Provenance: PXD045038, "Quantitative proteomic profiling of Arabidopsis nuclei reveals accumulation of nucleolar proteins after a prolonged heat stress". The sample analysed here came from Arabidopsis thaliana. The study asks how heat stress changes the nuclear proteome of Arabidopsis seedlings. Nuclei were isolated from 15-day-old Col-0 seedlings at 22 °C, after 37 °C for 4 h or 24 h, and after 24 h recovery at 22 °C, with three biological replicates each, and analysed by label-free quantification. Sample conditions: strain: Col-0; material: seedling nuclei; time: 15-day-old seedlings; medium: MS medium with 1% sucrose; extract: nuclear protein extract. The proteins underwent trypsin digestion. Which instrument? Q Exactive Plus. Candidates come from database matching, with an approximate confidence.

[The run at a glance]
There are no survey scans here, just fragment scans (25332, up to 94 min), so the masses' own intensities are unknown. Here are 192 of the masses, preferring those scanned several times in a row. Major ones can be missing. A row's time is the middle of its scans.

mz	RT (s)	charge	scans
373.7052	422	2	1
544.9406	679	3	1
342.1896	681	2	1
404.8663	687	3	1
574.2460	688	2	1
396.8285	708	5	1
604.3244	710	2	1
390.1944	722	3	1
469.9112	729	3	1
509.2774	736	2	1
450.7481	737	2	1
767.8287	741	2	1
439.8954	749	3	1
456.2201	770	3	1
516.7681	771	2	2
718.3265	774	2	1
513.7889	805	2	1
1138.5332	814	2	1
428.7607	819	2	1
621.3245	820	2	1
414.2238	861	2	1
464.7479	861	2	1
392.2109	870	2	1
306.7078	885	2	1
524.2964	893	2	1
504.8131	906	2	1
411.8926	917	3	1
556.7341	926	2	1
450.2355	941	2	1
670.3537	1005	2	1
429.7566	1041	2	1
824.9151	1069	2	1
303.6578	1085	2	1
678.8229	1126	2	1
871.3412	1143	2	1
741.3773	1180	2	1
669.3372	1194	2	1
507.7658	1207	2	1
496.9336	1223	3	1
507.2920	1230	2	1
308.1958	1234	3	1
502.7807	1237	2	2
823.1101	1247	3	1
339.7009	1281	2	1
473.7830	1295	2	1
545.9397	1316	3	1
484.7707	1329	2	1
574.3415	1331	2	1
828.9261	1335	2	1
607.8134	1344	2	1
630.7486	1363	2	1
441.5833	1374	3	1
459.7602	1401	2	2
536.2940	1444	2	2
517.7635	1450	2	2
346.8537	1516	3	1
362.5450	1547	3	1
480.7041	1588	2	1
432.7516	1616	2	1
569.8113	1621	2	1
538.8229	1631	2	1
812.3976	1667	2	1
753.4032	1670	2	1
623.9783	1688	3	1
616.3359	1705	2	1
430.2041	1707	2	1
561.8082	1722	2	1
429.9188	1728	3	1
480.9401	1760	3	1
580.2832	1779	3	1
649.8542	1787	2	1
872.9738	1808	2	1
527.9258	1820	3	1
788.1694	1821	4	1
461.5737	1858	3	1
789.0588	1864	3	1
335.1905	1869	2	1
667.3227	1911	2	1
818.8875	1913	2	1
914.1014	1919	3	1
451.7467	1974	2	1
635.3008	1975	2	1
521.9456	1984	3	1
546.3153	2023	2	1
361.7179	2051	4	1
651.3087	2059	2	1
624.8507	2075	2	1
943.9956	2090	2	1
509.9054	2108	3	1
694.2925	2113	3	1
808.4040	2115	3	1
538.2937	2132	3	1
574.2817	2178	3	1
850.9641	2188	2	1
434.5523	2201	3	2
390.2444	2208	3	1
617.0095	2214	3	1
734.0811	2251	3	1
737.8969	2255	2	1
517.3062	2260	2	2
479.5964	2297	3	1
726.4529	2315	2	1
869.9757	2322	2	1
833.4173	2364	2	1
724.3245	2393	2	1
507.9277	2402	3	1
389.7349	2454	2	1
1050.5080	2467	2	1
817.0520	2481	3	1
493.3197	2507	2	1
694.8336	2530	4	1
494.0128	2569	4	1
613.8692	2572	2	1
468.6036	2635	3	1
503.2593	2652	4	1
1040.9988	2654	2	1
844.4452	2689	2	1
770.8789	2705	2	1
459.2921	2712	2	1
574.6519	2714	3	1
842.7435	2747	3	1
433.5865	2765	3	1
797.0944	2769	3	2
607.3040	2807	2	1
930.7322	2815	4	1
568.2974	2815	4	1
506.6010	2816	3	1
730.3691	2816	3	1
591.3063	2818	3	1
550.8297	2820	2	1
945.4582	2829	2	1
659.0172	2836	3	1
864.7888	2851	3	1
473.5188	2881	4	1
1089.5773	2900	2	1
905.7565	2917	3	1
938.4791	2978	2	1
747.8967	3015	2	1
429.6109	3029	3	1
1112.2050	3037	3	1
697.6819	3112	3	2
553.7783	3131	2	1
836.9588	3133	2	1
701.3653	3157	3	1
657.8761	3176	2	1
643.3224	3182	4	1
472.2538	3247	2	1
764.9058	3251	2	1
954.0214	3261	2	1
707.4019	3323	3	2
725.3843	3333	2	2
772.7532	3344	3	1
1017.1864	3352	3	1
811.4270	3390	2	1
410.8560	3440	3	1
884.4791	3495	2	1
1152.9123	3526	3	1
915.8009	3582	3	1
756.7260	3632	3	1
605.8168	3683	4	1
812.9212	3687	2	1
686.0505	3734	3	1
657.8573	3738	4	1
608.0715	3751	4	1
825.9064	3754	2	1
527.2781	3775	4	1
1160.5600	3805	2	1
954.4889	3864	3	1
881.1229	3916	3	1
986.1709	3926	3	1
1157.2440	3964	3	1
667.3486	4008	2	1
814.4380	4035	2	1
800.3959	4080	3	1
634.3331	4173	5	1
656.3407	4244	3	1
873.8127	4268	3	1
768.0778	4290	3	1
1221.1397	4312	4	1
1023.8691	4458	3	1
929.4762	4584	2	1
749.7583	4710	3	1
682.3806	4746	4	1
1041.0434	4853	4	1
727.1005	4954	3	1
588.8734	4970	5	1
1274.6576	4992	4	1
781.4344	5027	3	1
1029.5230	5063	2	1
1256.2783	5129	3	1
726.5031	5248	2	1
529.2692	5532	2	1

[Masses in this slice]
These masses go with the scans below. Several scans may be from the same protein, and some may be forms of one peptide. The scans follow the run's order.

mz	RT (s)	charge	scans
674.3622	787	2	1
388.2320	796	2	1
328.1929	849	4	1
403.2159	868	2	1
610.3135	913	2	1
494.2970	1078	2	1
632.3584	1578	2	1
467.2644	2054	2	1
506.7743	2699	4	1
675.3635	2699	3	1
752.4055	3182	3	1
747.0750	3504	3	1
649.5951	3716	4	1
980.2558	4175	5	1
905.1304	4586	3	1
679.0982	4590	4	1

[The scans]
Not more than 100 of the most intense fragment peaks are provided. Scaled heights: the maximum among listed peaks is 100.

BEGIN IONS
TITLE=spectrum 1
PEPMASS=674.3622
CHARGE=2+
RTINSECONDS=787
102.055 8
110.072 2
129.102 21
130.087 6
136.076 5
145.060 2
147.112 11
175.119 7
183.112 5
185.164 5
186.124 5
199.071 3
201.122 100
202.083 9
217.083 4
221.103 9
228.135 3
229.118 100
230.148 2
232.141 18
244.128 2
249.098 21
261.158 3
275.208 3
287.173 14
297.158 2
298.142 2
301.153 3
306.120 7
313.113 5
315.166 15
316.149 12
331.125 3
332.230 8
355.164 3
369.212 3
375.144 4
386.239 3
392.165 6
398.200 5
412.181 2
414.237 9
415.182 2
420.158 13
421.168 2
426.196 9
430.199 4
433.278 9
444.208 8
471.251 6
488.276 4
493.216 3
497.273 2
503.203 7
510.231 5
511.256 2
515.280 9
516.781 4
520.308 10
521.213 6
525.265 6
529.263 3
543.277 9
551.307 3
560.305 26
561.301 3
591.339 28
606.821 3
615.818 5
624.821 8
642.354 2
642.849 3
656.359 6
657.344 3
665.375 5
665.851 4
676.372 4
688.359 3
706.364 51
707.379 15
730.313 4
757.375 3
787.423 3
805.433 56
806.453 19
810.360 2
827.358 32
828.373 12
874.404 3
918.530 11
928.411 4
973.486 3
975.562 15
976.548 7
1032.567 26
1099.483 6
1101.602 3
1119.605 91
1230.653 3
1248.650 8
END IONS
Possible sequences: {"VESGGLVDASTGKK": 0.99}
Protein: Chaperone protein ClpB1 (CLPB1, P42730)
Explained peaks:
229.118: b2
201.122: a2
1119.605: y12
805.433: y8
706.364: y7
591.339: y6
1032.567: y11
560.305: y12^2+
129.102: y1-H2O
975.562: y10
315.166: internal SGGL
287.173: internal TGK
316.149: b3
918.530: y9
147.112: y1
520.308: y5
543.277: b6
515.280: a6
433.278: y4
202.083: internal SGG
624.821: y13^2+
102.055: imm(E)
1248.650: y13
332.230: y3
525.265: b6-H2O
130.087: y1-NH3
615.818: y13-H2O^2+
186.124: internal GK
217.083: internal ES
488.276: y10^2+
516.781: y11^2+
430.199: b5
665.851: parent-NH3^2+
199.071: internal ES-H2O
228.135: internal GGL
551.307: y12-H2O^2+
331.125: internal ESGG
275.208: y2
1101.602: y12-H2O
688.359: y7-H2O
355.164: b4-H2O
1230.653: y13-H2O
787.423: y8-H2O
757.375: b8
412.181: b5-H2O
145.060: internal SG
642.354: b7
298.142: b3-H2O

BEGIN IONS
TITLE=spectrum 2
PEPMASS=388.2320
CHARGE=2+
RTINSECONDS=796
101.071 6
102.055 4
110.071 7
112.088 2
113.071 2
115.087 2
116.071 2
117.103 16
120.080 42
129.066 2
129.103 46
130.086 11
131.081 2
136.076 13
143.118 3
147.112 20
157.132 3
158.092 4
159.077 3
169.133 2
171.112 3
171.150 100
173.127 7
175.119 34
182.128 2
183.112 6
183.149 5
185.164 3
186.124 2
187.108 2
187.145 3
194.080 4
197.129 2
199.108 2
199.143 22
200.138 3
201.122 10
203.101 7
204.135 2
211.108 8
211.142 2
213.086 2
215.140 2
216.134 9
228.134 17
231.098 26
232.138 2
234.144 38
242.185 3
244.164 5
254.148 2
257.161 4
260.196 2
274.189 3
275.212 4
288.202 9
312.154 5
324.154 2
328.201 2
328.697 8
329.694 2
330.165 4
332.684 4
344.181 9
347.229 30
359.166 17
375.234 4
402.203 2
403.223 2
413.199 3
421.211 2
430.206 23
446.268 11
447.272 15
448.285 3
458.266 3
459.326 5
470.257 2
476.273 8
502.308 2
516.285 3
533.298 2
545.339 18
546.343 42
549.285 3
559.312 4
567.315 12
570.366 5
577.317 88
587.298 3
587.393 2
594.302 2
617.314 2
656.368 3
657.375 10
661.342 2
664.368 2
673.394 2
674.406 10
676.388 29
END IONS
Possible sequences: {"VVTELSK": 0.99}
Protein: Chaperone protein ClpB1 (CLPB1, P42730) (or a close relative)
Explained peaks:
171.150: a2
577.317: y5
129.103: y1-H2O
234.144: y2
347.229: y3
676.388: y6
199.143: b2
147.112: y1
130.086: y1-NH3
344.181: internal TEL
216.134: y2-H2O
476.273: y4
312.154: internal VTE-H2O
559.312: y5-H2O
102.055: imm(E)
330.165: internal VTE
329.694: y6-H2O^2+

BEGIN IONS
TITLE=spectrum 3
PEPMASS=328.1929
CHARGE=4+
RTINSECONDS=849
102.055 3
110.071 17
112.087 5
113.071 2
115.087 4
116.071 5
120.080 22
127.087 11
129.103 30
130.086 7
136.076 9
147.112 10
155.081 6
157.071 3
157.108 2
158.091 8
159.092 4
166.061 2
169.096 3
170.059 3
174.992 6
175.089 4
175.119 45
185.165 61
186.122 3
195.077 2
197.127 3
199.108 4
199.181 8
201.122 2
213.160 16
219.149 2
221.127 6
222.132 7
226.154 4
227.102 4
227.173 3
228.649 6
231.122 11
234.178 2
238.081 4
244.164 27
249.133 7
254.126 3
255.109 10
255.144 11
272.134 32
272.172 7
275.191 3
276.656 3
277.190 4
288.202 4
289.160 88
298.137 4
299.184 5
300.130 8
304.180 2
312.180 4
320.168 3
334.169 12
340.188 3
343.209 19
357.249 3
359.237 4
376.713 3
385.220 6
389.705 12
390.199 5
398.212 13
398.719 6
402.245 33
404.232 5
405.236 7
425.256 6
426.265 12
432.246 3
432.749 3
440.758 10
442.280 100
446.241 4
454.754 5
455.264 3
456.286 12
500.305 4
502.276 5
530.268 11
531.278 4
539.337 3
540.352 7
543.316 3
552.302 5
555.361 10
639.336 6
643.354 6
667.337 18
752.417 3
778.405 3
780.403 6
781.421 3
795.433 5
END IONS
Possible sequences: {"KHFRPELLNR": 0.90}
Protein: Chaperone protein ClpB1 (CLPB1, P42730)
Explained peaks:
289.160: y2
175.119: y1
402.245: y3
272.134: y2-NH3
120.080: imm(F)
110.071: imm(H)
398.212: b6^2+
389.705: b6-NH3^2+
530.268: internal FRPE
440.758: y7-NH3^2+
158.091: y1-NH3
249.133: b2-NH3
385.220: y3-NH3
552.302: b4-NH3
454.754: b7^2+
112.087: imm(R-NH3)
795.433: b6
446.241: b7-NH3^2+
778.405: b6-NH3
276.656: b4-NH3^2+
102.055: imm(E)
157.108: y1-H2O

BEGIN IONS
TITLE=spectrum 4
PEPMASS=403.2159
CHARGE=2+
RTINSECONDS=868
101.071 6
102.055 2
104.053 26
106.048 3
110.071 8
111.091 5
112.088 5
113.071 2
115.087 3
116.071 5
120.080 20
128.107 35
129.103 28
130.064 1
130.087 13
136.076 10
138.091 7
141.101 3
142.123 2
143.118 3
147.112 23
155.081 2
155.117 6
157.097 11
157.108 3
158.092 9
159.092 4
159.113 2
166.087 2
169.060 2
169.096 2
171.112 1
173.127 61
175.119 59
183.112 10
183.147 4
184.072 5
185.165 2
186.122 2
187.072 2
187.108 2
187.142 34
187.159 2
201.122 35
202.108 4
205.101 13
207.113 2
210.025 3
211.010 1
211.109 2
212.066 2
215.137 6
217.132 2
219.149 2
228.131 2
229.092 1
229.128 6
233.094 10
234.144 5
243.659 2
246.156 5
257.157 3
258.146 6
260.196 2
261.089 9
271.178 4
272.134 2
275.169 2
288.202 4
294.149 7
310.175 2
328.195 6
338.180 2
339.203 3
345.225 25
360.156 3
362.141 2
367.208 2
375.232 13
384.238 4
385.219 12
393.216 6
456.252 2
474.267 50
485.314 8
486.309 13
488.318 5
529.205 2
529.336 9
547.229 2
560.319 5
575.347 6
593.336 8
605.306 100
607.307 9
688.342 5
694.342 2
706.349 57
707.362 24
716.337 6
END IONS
Possible sequences: {"VTMEVAR": 0.99}
Protein: Chaperone protein ClpB1 (CLPB1, P42730)
Explained peaks:
605.306: y5
173.127: a2
175.119: y1
706.349: y6
474.267: y4
201.122: b2
104.053: imm(M)
345.225: y3
205.101: internal TM-CO
233.094: internal TM
183.112: b2-H2O
158.092: y1-NH3
261.089: internal ME
294.149: y5-H2O^2+
229.128: y2-NH3
328.195: y3-NH3
246.156: y2
688.342: y6-H2O
112.088: imm(R-NH3)
143.118: internal VA-CO
360.156: internal MEV
157.108: y1-H2O
456.252: y4-H2O
102.055: imm(E)
171.112: internal VA

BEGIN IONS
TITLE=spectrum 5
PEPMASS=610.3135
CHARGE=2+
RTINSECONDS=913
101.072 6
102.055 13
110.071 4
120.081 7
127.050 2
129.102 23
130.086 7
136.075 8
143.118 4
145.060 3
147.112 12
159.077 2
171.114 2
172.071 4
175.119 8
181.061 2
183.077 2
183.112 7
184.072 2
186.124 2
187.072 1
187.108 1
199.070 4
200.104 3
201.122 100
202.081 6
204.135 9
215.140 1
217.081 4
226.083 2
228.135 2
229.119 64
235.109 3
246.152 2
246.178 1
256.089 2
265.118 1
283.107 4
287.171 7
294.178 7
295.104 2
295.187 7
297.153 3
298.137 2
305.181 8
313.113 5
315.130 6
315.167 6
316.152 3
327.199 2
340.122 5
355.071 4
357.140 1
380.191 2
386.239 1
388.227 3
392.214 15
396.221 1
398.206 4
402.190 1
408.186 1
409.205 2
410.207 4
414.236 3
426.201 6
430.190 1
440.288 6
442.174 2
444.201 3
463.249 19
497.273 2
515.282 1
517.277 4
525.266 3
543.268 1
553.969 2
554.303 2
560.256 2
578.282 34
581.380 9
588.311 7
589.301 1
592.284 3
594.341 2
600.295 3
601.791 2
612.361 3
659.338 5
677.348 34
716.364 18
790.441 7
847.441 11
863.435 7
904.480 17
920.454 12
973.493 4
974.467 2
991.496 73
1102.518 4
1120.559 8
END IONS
Compared with scan 1, the neutral mass is about 128.10 Da lighter. Shared peaks include scan 1's b2, b3, b5, b6 and y1. Moved by the same mass: scan 1's y3 to 204.135 (y2 here), y4 to 305.181 (y3 here), y5 to 392.214 (y4 here), y6 to 463.249 (y5 here), y8 to 677.348 (y7 here).
Possible sequences: {"VESGGLVDASTGK": 0.99}
Protein: Chaperone protein ClpB1 (CLPB1, P42730)
Explained peaks:
201.122: a2
991.496: y11
229.119: b2
578.282: y6
677.348: y7
129.102: y1-H2O
463.249: y5
904.480: y10
392.214: y4
102.055: imm(E)
147.112: y1
847.441: y9
204.135: y2
1120.559: y12
305.181: y3
790.441: y8
287.171: y3-H2O
130.086: y1-NH3
315.167: internal SGGL
202.081: internal SGG
659.338: y7-H2O
217.081: internal ES
973.493: y11-H2O
1102.518: y12-H2O
199.070: internal ES-H2O
143.118: internal GL-CO
145.060: internal SG
525.266: b6-H2O
316.152: b3
228.135: internal GGL
601.791: parent-NH3^2+
184.072: internal SGG-H2O
974.467: y11-NH3
127.050: internal SG-H2O
159.077: internal AS
171.114: internal GL
186.124: y2-H2O
298.137: b3-H2O
515.282: a6
187.108: y2-NH3
430.190: b5
543.268: b6
187.072: internal DA

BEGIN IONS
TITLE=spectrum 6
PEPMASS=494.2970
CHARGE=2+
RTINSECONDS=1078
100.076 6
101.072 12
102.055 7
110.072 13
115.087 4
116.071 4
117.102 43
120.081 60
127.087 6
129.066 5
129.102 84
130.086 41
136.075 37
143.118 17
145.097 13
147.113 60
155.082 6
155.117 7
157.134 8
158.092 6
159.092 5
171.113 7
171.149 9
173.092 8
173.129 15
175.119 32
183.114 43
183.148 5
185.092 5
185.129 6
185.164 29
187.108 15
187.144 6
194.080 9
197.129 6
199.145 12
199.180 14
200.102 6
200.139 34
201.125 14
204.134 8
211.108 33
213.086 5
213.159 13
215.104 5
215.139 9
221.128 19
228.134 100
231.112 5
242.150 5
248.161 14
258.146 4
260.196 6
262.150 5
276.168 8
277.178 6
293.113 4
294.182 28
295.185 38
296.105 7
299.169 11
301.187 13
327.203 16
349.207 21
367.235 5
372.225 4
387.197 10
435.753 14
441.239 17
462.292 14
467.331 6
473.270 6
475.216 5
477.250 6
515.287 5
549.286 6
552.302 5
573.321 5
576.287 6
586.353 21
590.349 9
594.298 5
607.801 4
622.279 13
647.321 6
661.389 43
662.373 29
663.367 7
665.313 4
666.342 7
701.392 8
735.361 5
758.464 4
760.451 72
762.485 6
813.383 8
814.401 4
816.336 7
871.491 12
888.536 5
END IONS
Possible sequences: {"VQVAQLTTK": 0.99}
Protein: Small ribosomal subunit protein uS15c (At1g15810, A0A654EFC9)
Explained peaks:
228.134: b2
129.102: y1-H2O
760.451: y7
147.113: y1
661.389: y6
130.086: y1-NH3
200.139: a2
211.108: b2-NH3
349.207: y3
327.203: b3
462.292: y4
435.753: y8-H2O^2+
248.161: y2
871.491: y8-NH3
101.072: imm(Q)
299.169: internal QVA
590.349: y5
573.321: y5-NH3

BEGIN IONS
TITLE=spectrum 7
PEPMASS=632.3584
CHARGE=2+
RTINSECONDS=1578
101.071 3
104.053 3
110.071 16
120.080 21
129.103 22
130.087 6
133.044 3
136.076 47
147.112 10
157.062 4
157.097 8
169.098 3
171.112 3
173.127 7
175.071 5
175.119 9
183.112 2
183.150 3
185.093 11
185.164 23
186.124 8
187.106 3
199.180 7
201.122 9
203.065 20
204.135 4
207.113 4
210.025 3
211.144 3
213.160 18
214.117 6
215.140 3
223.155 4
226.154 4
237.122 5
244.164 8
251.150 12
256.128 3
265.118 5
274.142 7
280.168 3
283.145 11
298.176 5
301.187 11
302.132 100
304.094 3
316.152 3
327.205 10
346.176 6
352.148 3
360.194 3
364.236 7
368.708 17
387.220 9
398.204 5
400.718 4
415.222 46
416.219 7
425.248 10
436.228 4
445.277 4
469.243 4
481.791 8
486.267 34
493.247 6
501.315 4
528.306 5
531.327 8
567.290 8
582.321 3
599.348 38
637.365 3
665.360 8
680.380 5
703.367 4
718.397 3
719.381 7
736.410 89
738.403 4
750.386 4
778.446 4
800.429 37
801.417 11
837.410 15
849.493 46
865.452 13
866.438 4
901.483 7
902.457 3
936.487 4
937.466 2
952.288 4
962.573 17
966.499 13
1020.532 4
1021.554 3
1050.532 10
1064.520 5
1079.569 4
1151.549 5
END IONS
Possible sequences: {"SDVLIHIANGPK": 0.99}
Protein: Chaperone protein ClpB1 (CLPB1, P42730)
Explained peaks:
302.132: b3
736.410: y7
415.222: b4
849.493: b8
599.348: y6
486.267: y5
185.164: internal VL-CO
129.103: y1-H2O
203.065: b2
213.160: internal VL
962.573: y9
368.708: y7^2+
110.071: imm(H)
251.150: internal IH
301.187: y3
147.112: y1
425.248: b8^2+
387.220: a4
481.791: y9^2+
244.164: y2
665.360: b6
531.327: y10^2+
719.381: y7-NH3
274.142: a3
364.236: internal LIH
130.087: y1-NH3
175.071: a2
528.306: b5
398.204: y4-NH3
469.243: y5-NH3
778.446: b7
223.155: internal IH-CO
436.228: internal HIAN
226.154: y2-H2O
1020.532: b10
360.194: y7-NH3^2+
582.321: y6-NH3
637.365: a6

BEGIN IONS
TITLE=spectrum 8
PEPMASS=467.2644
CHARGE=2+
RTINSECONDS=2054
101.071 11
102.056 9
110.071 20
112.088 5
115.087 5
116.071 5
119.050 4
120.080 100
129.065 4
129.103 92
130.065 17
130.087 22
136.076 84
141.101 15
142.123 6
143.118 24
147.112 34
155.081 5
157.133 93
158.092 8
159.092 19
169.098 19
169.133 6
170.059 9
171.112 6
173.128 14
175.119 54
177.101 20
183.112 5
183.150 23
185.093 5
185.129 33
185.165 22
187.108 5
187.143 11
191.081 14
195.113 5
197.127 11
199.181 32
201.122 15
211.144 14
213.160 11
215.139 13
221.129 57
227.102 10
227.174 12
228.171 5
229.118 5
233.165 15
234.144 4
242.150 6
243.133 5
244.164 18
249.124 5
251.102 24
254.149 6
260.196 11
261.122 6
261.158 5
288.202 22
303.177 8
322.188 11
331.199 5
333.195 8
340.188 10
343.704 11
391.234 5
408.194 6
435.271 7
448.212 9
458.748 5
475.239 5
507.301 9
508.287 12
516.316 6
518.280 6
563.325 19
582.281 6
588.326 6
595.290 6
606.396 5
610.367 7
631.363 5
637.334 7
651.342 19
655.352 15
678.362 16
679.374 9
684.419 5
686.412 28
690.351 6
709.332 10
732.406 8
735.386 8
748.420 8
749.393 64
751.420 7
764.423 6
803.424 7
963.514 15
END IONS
Possible sequences: {"ALADQLFR": 0.99}
Protein: OVARIAN TUMOR DOMAIN-containing deubiquitinating enzyme 11 (OTU11, Q0V869)
Explained peaks:
120.080: imm(F)
157.133: a2
749.393: y6
175.119: y1
185.129: b2
563.325: y4
678.362: y5
322.188: y2
101.071: imm(Q)
158.092: y1-NH3
435.271: y3
458.748: parent-NH3^2+
112.088: imm(R-NH3)
228.171: a3

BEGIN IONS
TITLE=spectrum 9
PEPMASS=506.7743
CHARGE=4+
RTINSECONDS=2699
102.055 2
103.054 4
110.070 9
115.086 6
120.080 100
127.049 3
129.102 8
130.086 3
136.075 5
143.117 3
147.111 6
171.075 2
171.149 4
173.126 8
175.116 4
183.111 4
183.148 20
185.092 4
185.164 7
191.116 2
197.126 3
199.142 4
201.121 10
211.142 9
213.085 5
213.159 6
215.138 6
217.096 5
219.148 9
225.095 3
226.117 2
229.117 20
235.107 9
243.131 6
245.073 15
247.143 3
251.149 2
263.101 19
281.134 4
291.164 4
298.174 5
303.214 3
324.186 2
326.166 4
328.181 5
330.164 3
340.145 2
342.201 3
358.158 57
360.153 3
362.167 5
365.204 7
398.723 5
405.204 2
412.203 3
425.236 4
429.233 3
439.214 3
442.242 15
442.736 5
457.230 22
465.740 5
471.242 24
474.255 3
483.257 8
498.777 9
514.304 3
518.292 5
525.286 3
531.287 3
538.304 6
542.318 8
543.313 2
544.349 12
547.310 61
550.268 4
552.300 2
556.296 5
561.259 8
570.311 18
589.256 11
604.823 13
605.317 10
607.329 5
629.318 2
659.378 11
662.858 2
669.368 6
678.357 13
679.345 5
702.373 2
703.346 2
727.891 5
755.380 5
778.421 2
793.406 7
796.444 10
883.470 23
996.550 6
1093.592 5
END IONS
Possible sequences: {"LDEIVVFDPLSHDQLRK": 0.99}
Protein: Chaperone protein ClpB1 (CLPB1, P42730)
Explained peaks:
120.080: imm(F)
547.310: y9^2+
358.158: b3
471.242: b4
883.470: y7
457.230: internal DEIV
229.117: b2
183.148: internal PL-CO
263.101: internal FD
570.311: b5
245.073: internal DE
442.242: y7^2+
678.357: y11^2+
604.823: y10^2+
544.349: y4
659.378: y5
796.444: y6
201.121: a2
110.070: imm(H)
235.107: internal FD-CO
498.777: y8^2+
211.142: internal PL
219.148: internal VF-CO
129.102: y1-H2O
542.318: a5
365.204: y9^3+
185.164: internal IV-CO
147.111: y1
243.131: internal EI
215.138: internal EI-CO
538.304: y9-H2O^2+
213.159: internal IV
669.368: b6
996.550: y8
362.167: internal VFD
398.723: y6^2+
298.174: internal PLS
727.891: y12^2+
213.085: internal DP
1093.592: y9
171.149: internal VV-CO
199.142: internal VV
185.092: internal DP-CO
130.086: y1-NH3
360.153: internal FDP
225.095: internal SH
342.201: internal EIV
330.164: a3
247.143: internal VF
303.214: y2
340.145: b3-H2O
778.421: y6-H2O
102.055: imm(E)
552.300: b5-H2O

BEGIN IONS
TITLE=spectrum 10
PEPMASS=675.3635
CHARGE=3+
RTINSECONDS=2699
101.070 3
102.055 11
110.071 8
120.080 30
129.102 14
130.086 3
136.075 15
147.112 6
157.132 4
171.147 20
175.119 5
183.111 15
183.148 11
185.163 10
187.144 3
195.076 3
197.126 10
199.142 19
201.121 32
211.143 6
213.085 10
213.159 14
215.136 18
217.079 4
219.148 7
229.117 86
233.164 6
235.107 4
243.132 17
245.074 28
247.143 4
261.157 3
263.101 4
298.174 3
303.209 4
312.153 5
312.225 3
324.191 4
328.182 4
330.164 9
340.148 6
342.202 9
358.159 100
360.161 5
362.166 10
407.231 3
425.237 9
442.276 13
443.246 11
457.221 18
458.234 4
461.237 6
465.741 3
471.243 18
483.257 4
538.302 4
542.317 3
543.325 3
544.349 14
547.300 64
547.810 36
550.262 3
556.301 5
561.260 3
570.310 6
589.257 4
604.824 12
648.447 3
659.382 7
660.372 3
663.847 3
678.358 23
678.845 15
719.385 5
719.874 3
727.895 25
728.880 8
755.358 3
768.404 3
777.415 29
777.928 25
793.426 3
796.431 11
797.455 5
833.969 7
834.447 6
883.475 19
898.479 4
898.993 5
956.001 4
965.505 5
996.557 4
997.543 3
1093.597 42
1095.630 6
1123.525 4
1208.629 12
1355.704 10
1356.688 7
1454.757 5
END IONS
The same neutral mass as scan 9, in a different charge state and at about the same time. Shared peaks include that scan's y6, y7, y8, y9, y9^2+, y10^2+, y11^2+ and y12^2+.
Possible sequences: {"LDEIVVFDPLSHDQLRK": 0.99}
Protein: Chaperone protein ClpB1 (CLPB1, P42730)
Explained peaks:
358.159: b3
229.117: b2
547.300: y9^2+
1093.597: y9
201.121: a2
120.080: imm(F)
777.415: y13^2+
245.074: internal DE
727.895: y12^2+
678.358: y11^2+
171.147: internal VV-CO
883.475: y7
199.142: internal VV
215.136: internal EI-CO
471.243: b4
243.132: internal EI
213.159: internal IV
129.102: y1-H2O
544.349: y4
604.824: y10^2+
1208.629: y10
796.431: y6
443.246: a4
102.055: imm(E)
183.148: internal PL-CO
1355.704: y11
362.166: internal VFD
185.163: internal IV-CO
213.085: internal DP
342.202: internal EIV
330.164: a3
110.071: imm(H)
219.148: internal VF-CO
659.382: y5
833.969: y14^2+
211.143: internal PL
147.112: y1
340.148: b3-H2O
570.310: b5
461.237: internal VVFD
1454.757: y12
719.385: y12-NH3^2+
324.191: internal EIV-H2O
217.079: internal DE-CO
956.001: y16^2+
263.101: internal FD
247.143: internal VF
538.302: y9-H2O^2+
996.557: y8
898.479: y15^2+
303.209: y2
235.107: internal FD-CO
298.174: internal PLS
550.262: internal PLSHD
130.086: y1-NH3
312.225: internal IVV
101.070: imm(Q)
768.404: y13-H2O^2+
542.317: a5

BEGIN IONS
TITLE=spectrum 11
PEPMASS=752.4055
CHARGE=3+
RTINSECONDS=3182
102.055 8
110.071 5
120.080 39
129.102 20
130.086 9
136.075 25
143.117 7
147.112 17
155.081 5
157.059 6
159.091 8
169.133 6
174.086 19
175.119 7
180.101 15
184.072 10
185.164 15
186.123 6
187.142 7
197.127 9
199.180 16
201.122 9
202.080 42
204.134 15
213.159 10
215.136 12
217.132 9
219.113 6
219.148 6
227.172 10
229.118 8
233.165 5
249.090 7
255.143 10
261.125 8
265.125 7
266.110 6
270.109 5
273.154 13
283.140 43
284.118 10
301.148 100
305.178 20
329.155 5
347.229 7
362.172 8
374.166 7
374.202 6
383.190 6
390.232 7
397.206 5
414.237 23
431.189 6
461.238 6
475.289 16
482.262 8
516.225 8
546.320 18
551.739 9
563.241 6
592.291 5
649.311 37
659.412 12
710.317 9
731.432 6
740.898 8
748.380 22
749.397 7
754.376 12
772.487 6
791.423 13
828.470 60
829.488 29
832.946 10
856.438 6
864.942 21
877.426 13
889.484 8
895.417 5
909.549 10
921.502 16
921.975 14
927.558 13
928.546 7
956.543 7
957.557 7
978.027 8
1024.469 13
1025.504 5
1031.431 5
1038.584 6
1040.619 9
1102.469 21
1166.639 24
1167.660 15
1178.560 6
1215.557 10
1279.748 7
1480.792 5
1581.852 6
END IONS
Possible sequences: {"NSVIIM[Oxidation]TSNLGAEHLLAGLTGK": 0.99}
Protein: Chaperone protein ClpB1 (CLPB1, P42730)
Explained peaks:
301.148: b3
283.140: b3-H2O
202.080: b2
1166.639: y12
414.237: b4
864.942: y17^2+
129.102: y1-H2O
305.178: y3
174.086: a2
546.320: y6
147.112: y1
921.502: y18^2+
475.289: y5
199.180: internal II-CO
185.164: internal VI-CO
204.134: y2
791.423: y16^2+
273.154: a3
659.412: y7
215.136: internal LT
184.072: b2-H2O
213.159: internal VI
284.118: b3-NH3
832.946: y17-CH4SO^2+
227.172: internal II
909.549: y9
197.127: internal LT-H2O
130.086: y1-NH3
201.122: y4-NH3^2+
362.172: internal IM[Oxidation]T
889.484: y18-CH4SO^2+
978.027: y19^2+
740.898: y15^2+
102.055: imm(E)
261.125: internal IM[Oxidation]
249.090: internal M[Oxidation]T
187.142: internal LT-CO
1279.748: y13
1038.584: y10
772.487: y8
1581.852: y16
186.123: y2-H2O
856.438: y17-NH3^2+
110.071: imm(H)
1480.792: y15
397.206: b4-NH3

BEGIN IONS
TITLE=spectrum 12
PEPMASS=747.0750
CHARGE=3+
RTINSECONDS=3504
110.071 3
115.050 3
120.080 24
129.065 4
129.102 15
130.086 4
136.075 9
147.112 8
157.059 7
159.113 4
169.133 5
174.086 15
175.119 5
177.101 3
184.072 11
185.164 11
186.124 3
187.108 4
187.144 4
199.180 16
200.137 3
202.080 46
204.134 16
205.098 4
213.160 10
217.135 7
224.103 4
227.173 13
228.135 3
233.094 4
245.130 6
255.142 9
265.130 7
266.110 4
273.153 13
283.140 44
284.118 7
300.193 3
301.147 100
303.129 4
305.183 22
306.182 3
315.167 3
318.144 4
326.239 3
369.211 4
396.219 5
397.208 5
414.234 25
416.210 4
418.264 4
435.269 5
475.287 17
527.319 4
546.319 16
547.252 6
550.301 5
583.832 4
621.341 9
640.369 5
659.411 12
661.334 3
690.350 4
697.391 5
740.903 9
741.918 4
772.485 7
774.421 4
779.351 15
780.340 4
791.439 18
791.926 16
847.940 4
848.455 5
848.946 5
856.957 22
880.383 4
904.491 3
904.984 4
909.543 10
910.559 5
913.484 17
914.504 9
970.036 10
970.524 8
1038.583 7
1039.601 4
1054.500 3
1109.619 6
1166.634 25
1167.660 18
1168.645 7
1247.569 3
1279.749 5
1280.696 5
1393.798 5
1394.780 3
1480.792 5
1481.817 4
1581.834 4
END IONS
Compared with scan 11, the neutral mass is about 15.99 Da lighter. The peaks in common include that scan's y9, y10, y12, y13, y15, y15^2+, y16 and y16^2+. Shifted by that mass, divided by the ion's charge: that scan's y17^2+ to 856.957, y19^2+ to 970.036.
Possible sequences: {"NSVIIMTSNLGAEHLLAGLTGK": 0.99}
Protein: Chaperone protein ClpB1 (CLPB1, P42730)
Explained peaks:
301.147: b3
202.080: b2
283.140: b3-H2O
1166.634: y12
414.234: b4
856.957: y17^2+
305.183: y3
791.439: y16^2+
913.484: y18^2+
475.287: y5
199.180: internal II-CO
204.134: y2
546.319: y6
174.086: a2
129.102: y1-H2O
227.173: internal II
273.153: a3
659.411: y7
185.164: internal VI-CO
184.072: b2-H2O
909.543: y9
213.160: internal VI
970.036: y19^2+
740.903: y15^2+
147.112: y1
772.485: y8
217.135: internal IM-CO
1038.583: y10
1109.619: y11
245.130: internal IM
397.208: b4-NH3
435.269: internal HLLA
1279.749: y13
848.455: y17-NH3^2+
697.391: y14^2+
396.219: b4-H2O
640.369: y13^2+
1393.798: y14
1480.792: y15
904.984: y18-NH3^2+
233.094: internal MT
527.319: b5
418.264: y4
583.832: y12^2+
187.108: y2-NH3
847.940: y17-H2O^2+
130.086: y1-NH3
205.098: internal MT-CO
416.210: internal TSNL
1581.834: y16
303.129: internal TSN
129.065: internal GA
228.135: internal NL
904.491: y18-H2O^2+
110.071: imm(H)
200.137: internal NL-CO
186.124: y2-H2O
315.167: internal SNL
300.193: internal SVI

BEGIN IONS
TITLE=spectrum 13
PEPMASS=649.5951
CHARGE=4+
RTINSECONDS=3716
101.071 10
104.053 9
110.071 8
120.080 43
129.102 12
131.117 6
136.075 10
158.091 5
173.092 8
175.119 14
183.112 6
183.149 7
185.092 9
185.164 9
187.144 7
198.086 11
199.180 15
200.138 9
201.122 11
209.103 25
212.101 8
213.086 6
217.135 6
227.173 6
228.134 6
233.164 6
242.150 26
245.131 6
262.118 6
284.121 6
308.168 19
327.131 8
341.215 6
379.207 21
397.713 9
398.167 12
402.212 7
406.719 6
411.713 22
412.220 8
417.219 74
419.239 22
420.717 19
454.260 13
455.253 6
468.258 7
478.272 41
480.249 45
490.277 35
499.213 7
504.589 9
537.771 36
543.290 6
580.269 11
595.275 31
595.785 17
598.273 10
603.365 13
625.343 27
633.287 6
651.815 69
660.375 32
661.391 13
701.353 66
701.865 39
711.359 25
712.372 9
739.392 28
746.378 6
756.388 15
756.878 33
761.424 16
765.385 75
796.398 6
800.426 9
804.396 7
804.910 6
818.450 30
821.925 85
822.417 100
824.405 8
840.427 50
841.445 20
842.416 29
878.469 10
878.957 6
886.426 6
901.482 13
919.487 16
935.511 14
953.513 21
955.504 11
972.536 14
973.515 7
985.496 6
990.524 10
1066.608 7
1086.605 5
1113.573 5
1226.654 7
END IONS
Possible sequences: {"AHVAVFNTLLQVLDDGRLTDGQGR": 0.99}
Protein: Chaperone protein ClpB1 (CLPB1, P42730)
Explained peaks:
822.417: b8-H2O
821.925: y15^2+
765.385: y14^2+
417.219: y4
651.815: y12^2+
701.353: y13^2+
840.427: b8
480.249: y9^2+
120.080: imm(F)
478.272: b5
537.771: y10^2+
756.878: y14-NH3^2+
595.275: y11^2+
739.392: b7
625.343: b6
242.150: internal LQ
209.103: b2
411.713: b8-H2O^2+
953.513: b9
379.207: b4
308.168: b3
420.717: b8^2+
761.424: b14^2+
199.180: internal LL-CO
756.388: y14-H2O^2+
935.511: b9-H2O
175.119: y1
878.469: y16^2+
101.071: imm(Q)
200.138: internal QV-CO
110.071: imm(H)
973.515: b18-NH3^2+
468.258: b9-H2O^2+
1066.608: b10
633.287: y6
227.173: internal LL
341.215: internal LQV
746.378: y7
228.134: internal QV
262.118: internal FN
158.091: y1-NH3

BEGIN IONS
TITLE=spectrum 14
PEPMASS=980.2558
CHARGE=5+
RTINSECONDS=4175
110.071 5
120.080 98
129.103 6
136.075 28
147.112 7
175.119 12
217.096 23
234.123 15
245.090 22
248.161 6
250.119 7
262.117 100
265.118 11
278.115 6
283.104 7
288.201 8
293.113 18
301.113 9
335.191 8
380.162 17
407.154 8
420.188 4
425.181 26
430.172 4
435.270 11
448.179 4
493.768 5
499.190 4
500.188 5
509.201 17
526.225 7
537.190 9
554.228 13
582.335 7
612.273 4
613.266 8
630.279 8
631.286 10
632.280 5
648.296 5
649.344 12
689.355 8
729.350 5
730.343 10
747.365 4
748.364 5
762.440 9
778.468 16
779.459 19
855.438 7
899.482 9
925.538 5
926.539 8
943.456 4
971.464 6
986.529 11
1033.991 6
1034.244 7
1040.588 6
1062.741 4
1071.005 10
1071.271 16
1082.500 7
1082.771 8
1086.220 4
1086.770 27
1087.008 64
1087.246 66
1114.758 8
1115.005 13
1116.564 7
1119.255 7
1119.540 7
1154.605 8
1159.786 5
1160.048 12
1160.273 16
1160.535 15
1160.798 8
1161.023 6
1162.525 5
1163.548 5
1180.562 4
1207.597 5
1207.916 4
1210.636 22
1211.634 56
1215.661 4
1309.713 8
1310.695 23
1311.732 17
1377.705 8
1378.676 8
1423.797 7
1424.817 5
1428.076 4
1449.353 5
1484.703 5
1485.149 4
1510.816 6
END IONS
Possible sequences: none found

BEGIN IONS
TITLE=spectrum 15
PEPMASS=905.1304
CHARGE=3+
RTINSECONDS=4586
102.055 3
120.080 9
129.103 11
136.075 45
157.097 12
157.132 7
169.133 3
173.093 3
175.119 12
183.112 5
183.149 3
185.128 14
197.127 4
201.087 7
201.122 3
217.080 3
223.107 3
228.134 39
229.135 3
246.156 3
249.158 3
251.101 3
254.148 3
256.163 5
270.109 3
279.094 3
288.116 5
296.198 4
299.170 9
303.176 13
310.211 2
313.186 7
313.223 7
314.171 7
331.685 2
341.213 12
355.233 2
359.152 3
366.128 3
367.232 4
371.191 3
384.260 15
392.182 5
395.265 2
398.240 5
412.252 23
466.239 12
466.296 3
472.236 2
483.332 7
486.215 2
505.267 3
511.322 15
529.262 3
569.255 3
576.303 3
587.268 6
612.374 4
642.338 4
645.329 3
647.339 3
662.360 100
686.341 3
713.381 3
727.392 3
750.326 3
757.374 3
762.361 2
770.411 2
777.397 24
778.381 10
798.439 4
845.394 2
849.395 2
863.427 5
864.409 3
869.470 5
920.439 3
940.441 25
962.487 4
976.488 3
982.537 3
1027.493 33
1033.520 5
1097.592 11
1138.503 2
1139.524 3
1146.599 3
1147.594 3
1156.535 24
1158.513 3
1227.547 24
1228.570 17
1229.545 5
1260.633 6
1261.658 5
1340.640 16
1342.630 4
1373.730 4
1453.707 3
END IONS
Possible sequences: {"GVALAVTDAALDYILAESYDPVYGAR": 0.99}
Protein: Chaperone protein ClpB1 (CLPB1, P42730)
Explained peaks:
662.360: y6
136.075: imm(Y)
228.134: b3
1027.493: y9
940.441: y8
777.397: y7
1156.535: y10
1227.547: y11
412.252: b5
1340.640: y12
511.322: b6
384.260: a5
185.128: internal AL
303.176: y3
157.097: b2
341.213: b4
466.239: y4
175.119: y1
1097.592: b12
129.103: a2
313.223: a4
314.171: internal LAE
201.087: internal AE
157.132: internal AL-CO
1260.633: b13
392.182: internal LDY
256.163: internal ALA
869.470: b10
183.112: internal VT-H2O
288.116: internal TDA
798.439: b9
197.127: internal PV
1373.730: b14
612.374: b7
1453.707: y13
359.152: internal TDAA
270.109: internal TDA-H2O
217.080: internal TD
169.133: internal PV-CO
201.122: internal VT
251.101: internal SY
371.191: internal DAAL
173.093: internal AE-CO
223.107: internal SY-CO
102.055: imm(E)
279.094: internal DY
505.267: internal LDYI
645.329: y6-NH3
366.128: internal SYD
246.156: y2
727.392: b8
1138.503: y10-H2O
355.233: internal VALA
331.685: y6^2+

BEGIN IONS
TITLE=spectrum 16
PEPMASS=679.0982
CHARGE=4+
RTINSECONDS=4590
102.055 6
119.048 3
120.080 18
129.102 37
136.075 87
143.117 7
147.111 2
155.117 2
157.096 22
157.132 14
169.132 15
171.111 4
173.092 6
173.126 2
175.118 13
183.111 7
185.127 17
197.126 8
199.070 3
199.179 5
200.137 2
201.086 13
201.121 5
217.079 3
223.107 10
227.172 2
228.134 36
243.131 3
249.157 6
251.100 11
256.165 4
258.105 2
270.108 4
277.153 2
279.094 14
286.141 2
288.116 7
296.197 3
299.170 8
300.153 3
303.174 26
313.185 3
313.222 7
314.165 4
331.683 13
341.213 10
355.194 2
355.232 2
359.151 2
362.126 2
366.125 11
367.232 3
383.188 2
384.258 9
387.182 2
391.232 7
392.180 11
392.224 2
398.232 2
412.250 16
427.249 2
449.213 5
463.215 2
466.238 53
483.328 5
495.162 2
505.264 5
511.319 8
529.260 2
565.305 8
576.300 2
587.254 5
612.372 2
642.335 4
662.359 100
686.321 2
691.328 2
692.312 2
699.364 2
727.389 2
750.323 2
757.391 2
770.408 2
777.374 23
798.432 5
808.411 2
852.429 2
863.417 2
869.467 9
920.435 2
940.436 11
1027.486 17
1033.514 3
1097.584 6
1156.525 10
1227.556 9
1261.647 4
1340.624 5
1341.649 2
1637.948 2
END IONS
Same neutral mass as scan 15, in a different charge state and at about the same time. The peaks in common include scan 15's y4, y6, y6^2+, y8, y9, y10, y11 and y12.
Possible sequences: {"GVALAVTDAALDYILAESYDPVYGAR": 0.99}
Protein: Chaperone protein ClpB1 (CLPB1, P42730)
Explained peaks:
662.359: y6
136.075: imm(Y)
466.238: y4
129.102: a2
228.134: b3
303.174: y3
777.374: y7
157.096: b2
185.127: internal AL
1027.486: y9
412.250: b5
169.132: internal PV-CO
279.094: internal DY
157.132: internal AL-CO
201.086: internal AE
331.683: y6^2+
175.118: y1
251.100: internal SY
366.125: internal SYD
392.180: internal LDY
940.436: y8
1156.525: y10
223.107: internal SY-CO
341.213: b4
1227.556: y11
384.258: a5
869.467: b10
565.305: y5
197.126: internal PV
511.319: b6
313.222: a4
143.117: internal VA-CO
288.116: internal TDA
183.111: internal VT-H2O
1097.584: b12
249.157: internal YI-CO
102.055: imm(E)
173.092: internal AE-CO
449.213: y4-NH3
199.179: internal IL-CO
201.121: internal VT
1340.624: y12
483.328: a6
798.432: b9
505.264: internal LDYI
270.108: internal TDA-H2O
256.165: internal ALA
171.111: internal VA
217.079: internal TD
199.070: internal TD-H2O
300.153: internal ALD
227.172: internal IL
355.232: internal VALA
277.153: internal YI
612.372: b7
727.389: b8
200.137: a3
173.126: internal VT-CO
258.105: internal DAA
359.151: internal TDAA
387.182: internal AVTD
427.249: internal ILAE
463.215: internal ALDY

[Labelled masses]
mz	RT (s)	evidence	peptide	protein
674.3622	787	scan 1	VESGGLVDASTGKK	CLPB1
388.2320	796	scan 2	VVTELSK	CLPB1 (or a close relative)
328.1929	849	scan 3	KHFRPELLNR	CLPB1
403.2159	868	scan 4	VTMEVAR	CLPB1
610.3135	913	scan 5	VESGGLVDASTGK	CLPB1
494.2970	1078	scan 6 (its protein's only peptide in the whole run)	VQVAQLTTK	Small ribosomal subunit protein uS15c (A0A654EFC9) (rests on one peptide)
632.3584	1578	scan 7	SDVLIHIANGPK	CLPB1
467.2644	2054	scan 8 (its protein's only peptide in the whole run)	ALADQLFR	OTU11 (rests on one peptide)
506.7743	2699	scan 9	LDEIVVFDPLSHDQLRK	CLPB1
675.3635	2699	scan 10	LDEIVVFDPLSHDQLRK	CLPB1
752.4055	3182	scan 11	NSVIIM[Oxidation]TSNLGAEHLLAGLTGK	CLPB1
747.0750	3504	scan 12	NSVIIMTSNLGAEHLLAGLTGK	CLPB1
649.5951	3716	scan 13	AHVAVFNTLLQVLDDGRLTDGQGR	CLPB1
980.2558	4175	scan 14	unknown	-
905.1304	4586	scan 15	GVALAVTDAALDYILAESYDPVYGAR	CLPB1
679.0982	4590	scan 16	GVALAVTDAALDYILAESYDPVYGAR	CLPB1

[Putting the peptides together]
- Scans 1, 2, 3, 4, 5, 7, 9, 10, 11, 12, 13, 15 and 16: 10 peptides of Chaperone protein ClpB1 (CLPB1, P42730). These scans cover residues 683-706, 712-740, 749-775, 792-817, 827-833 and 859-884 of its 911 residues. 1 of the peptides could also come from a close relative.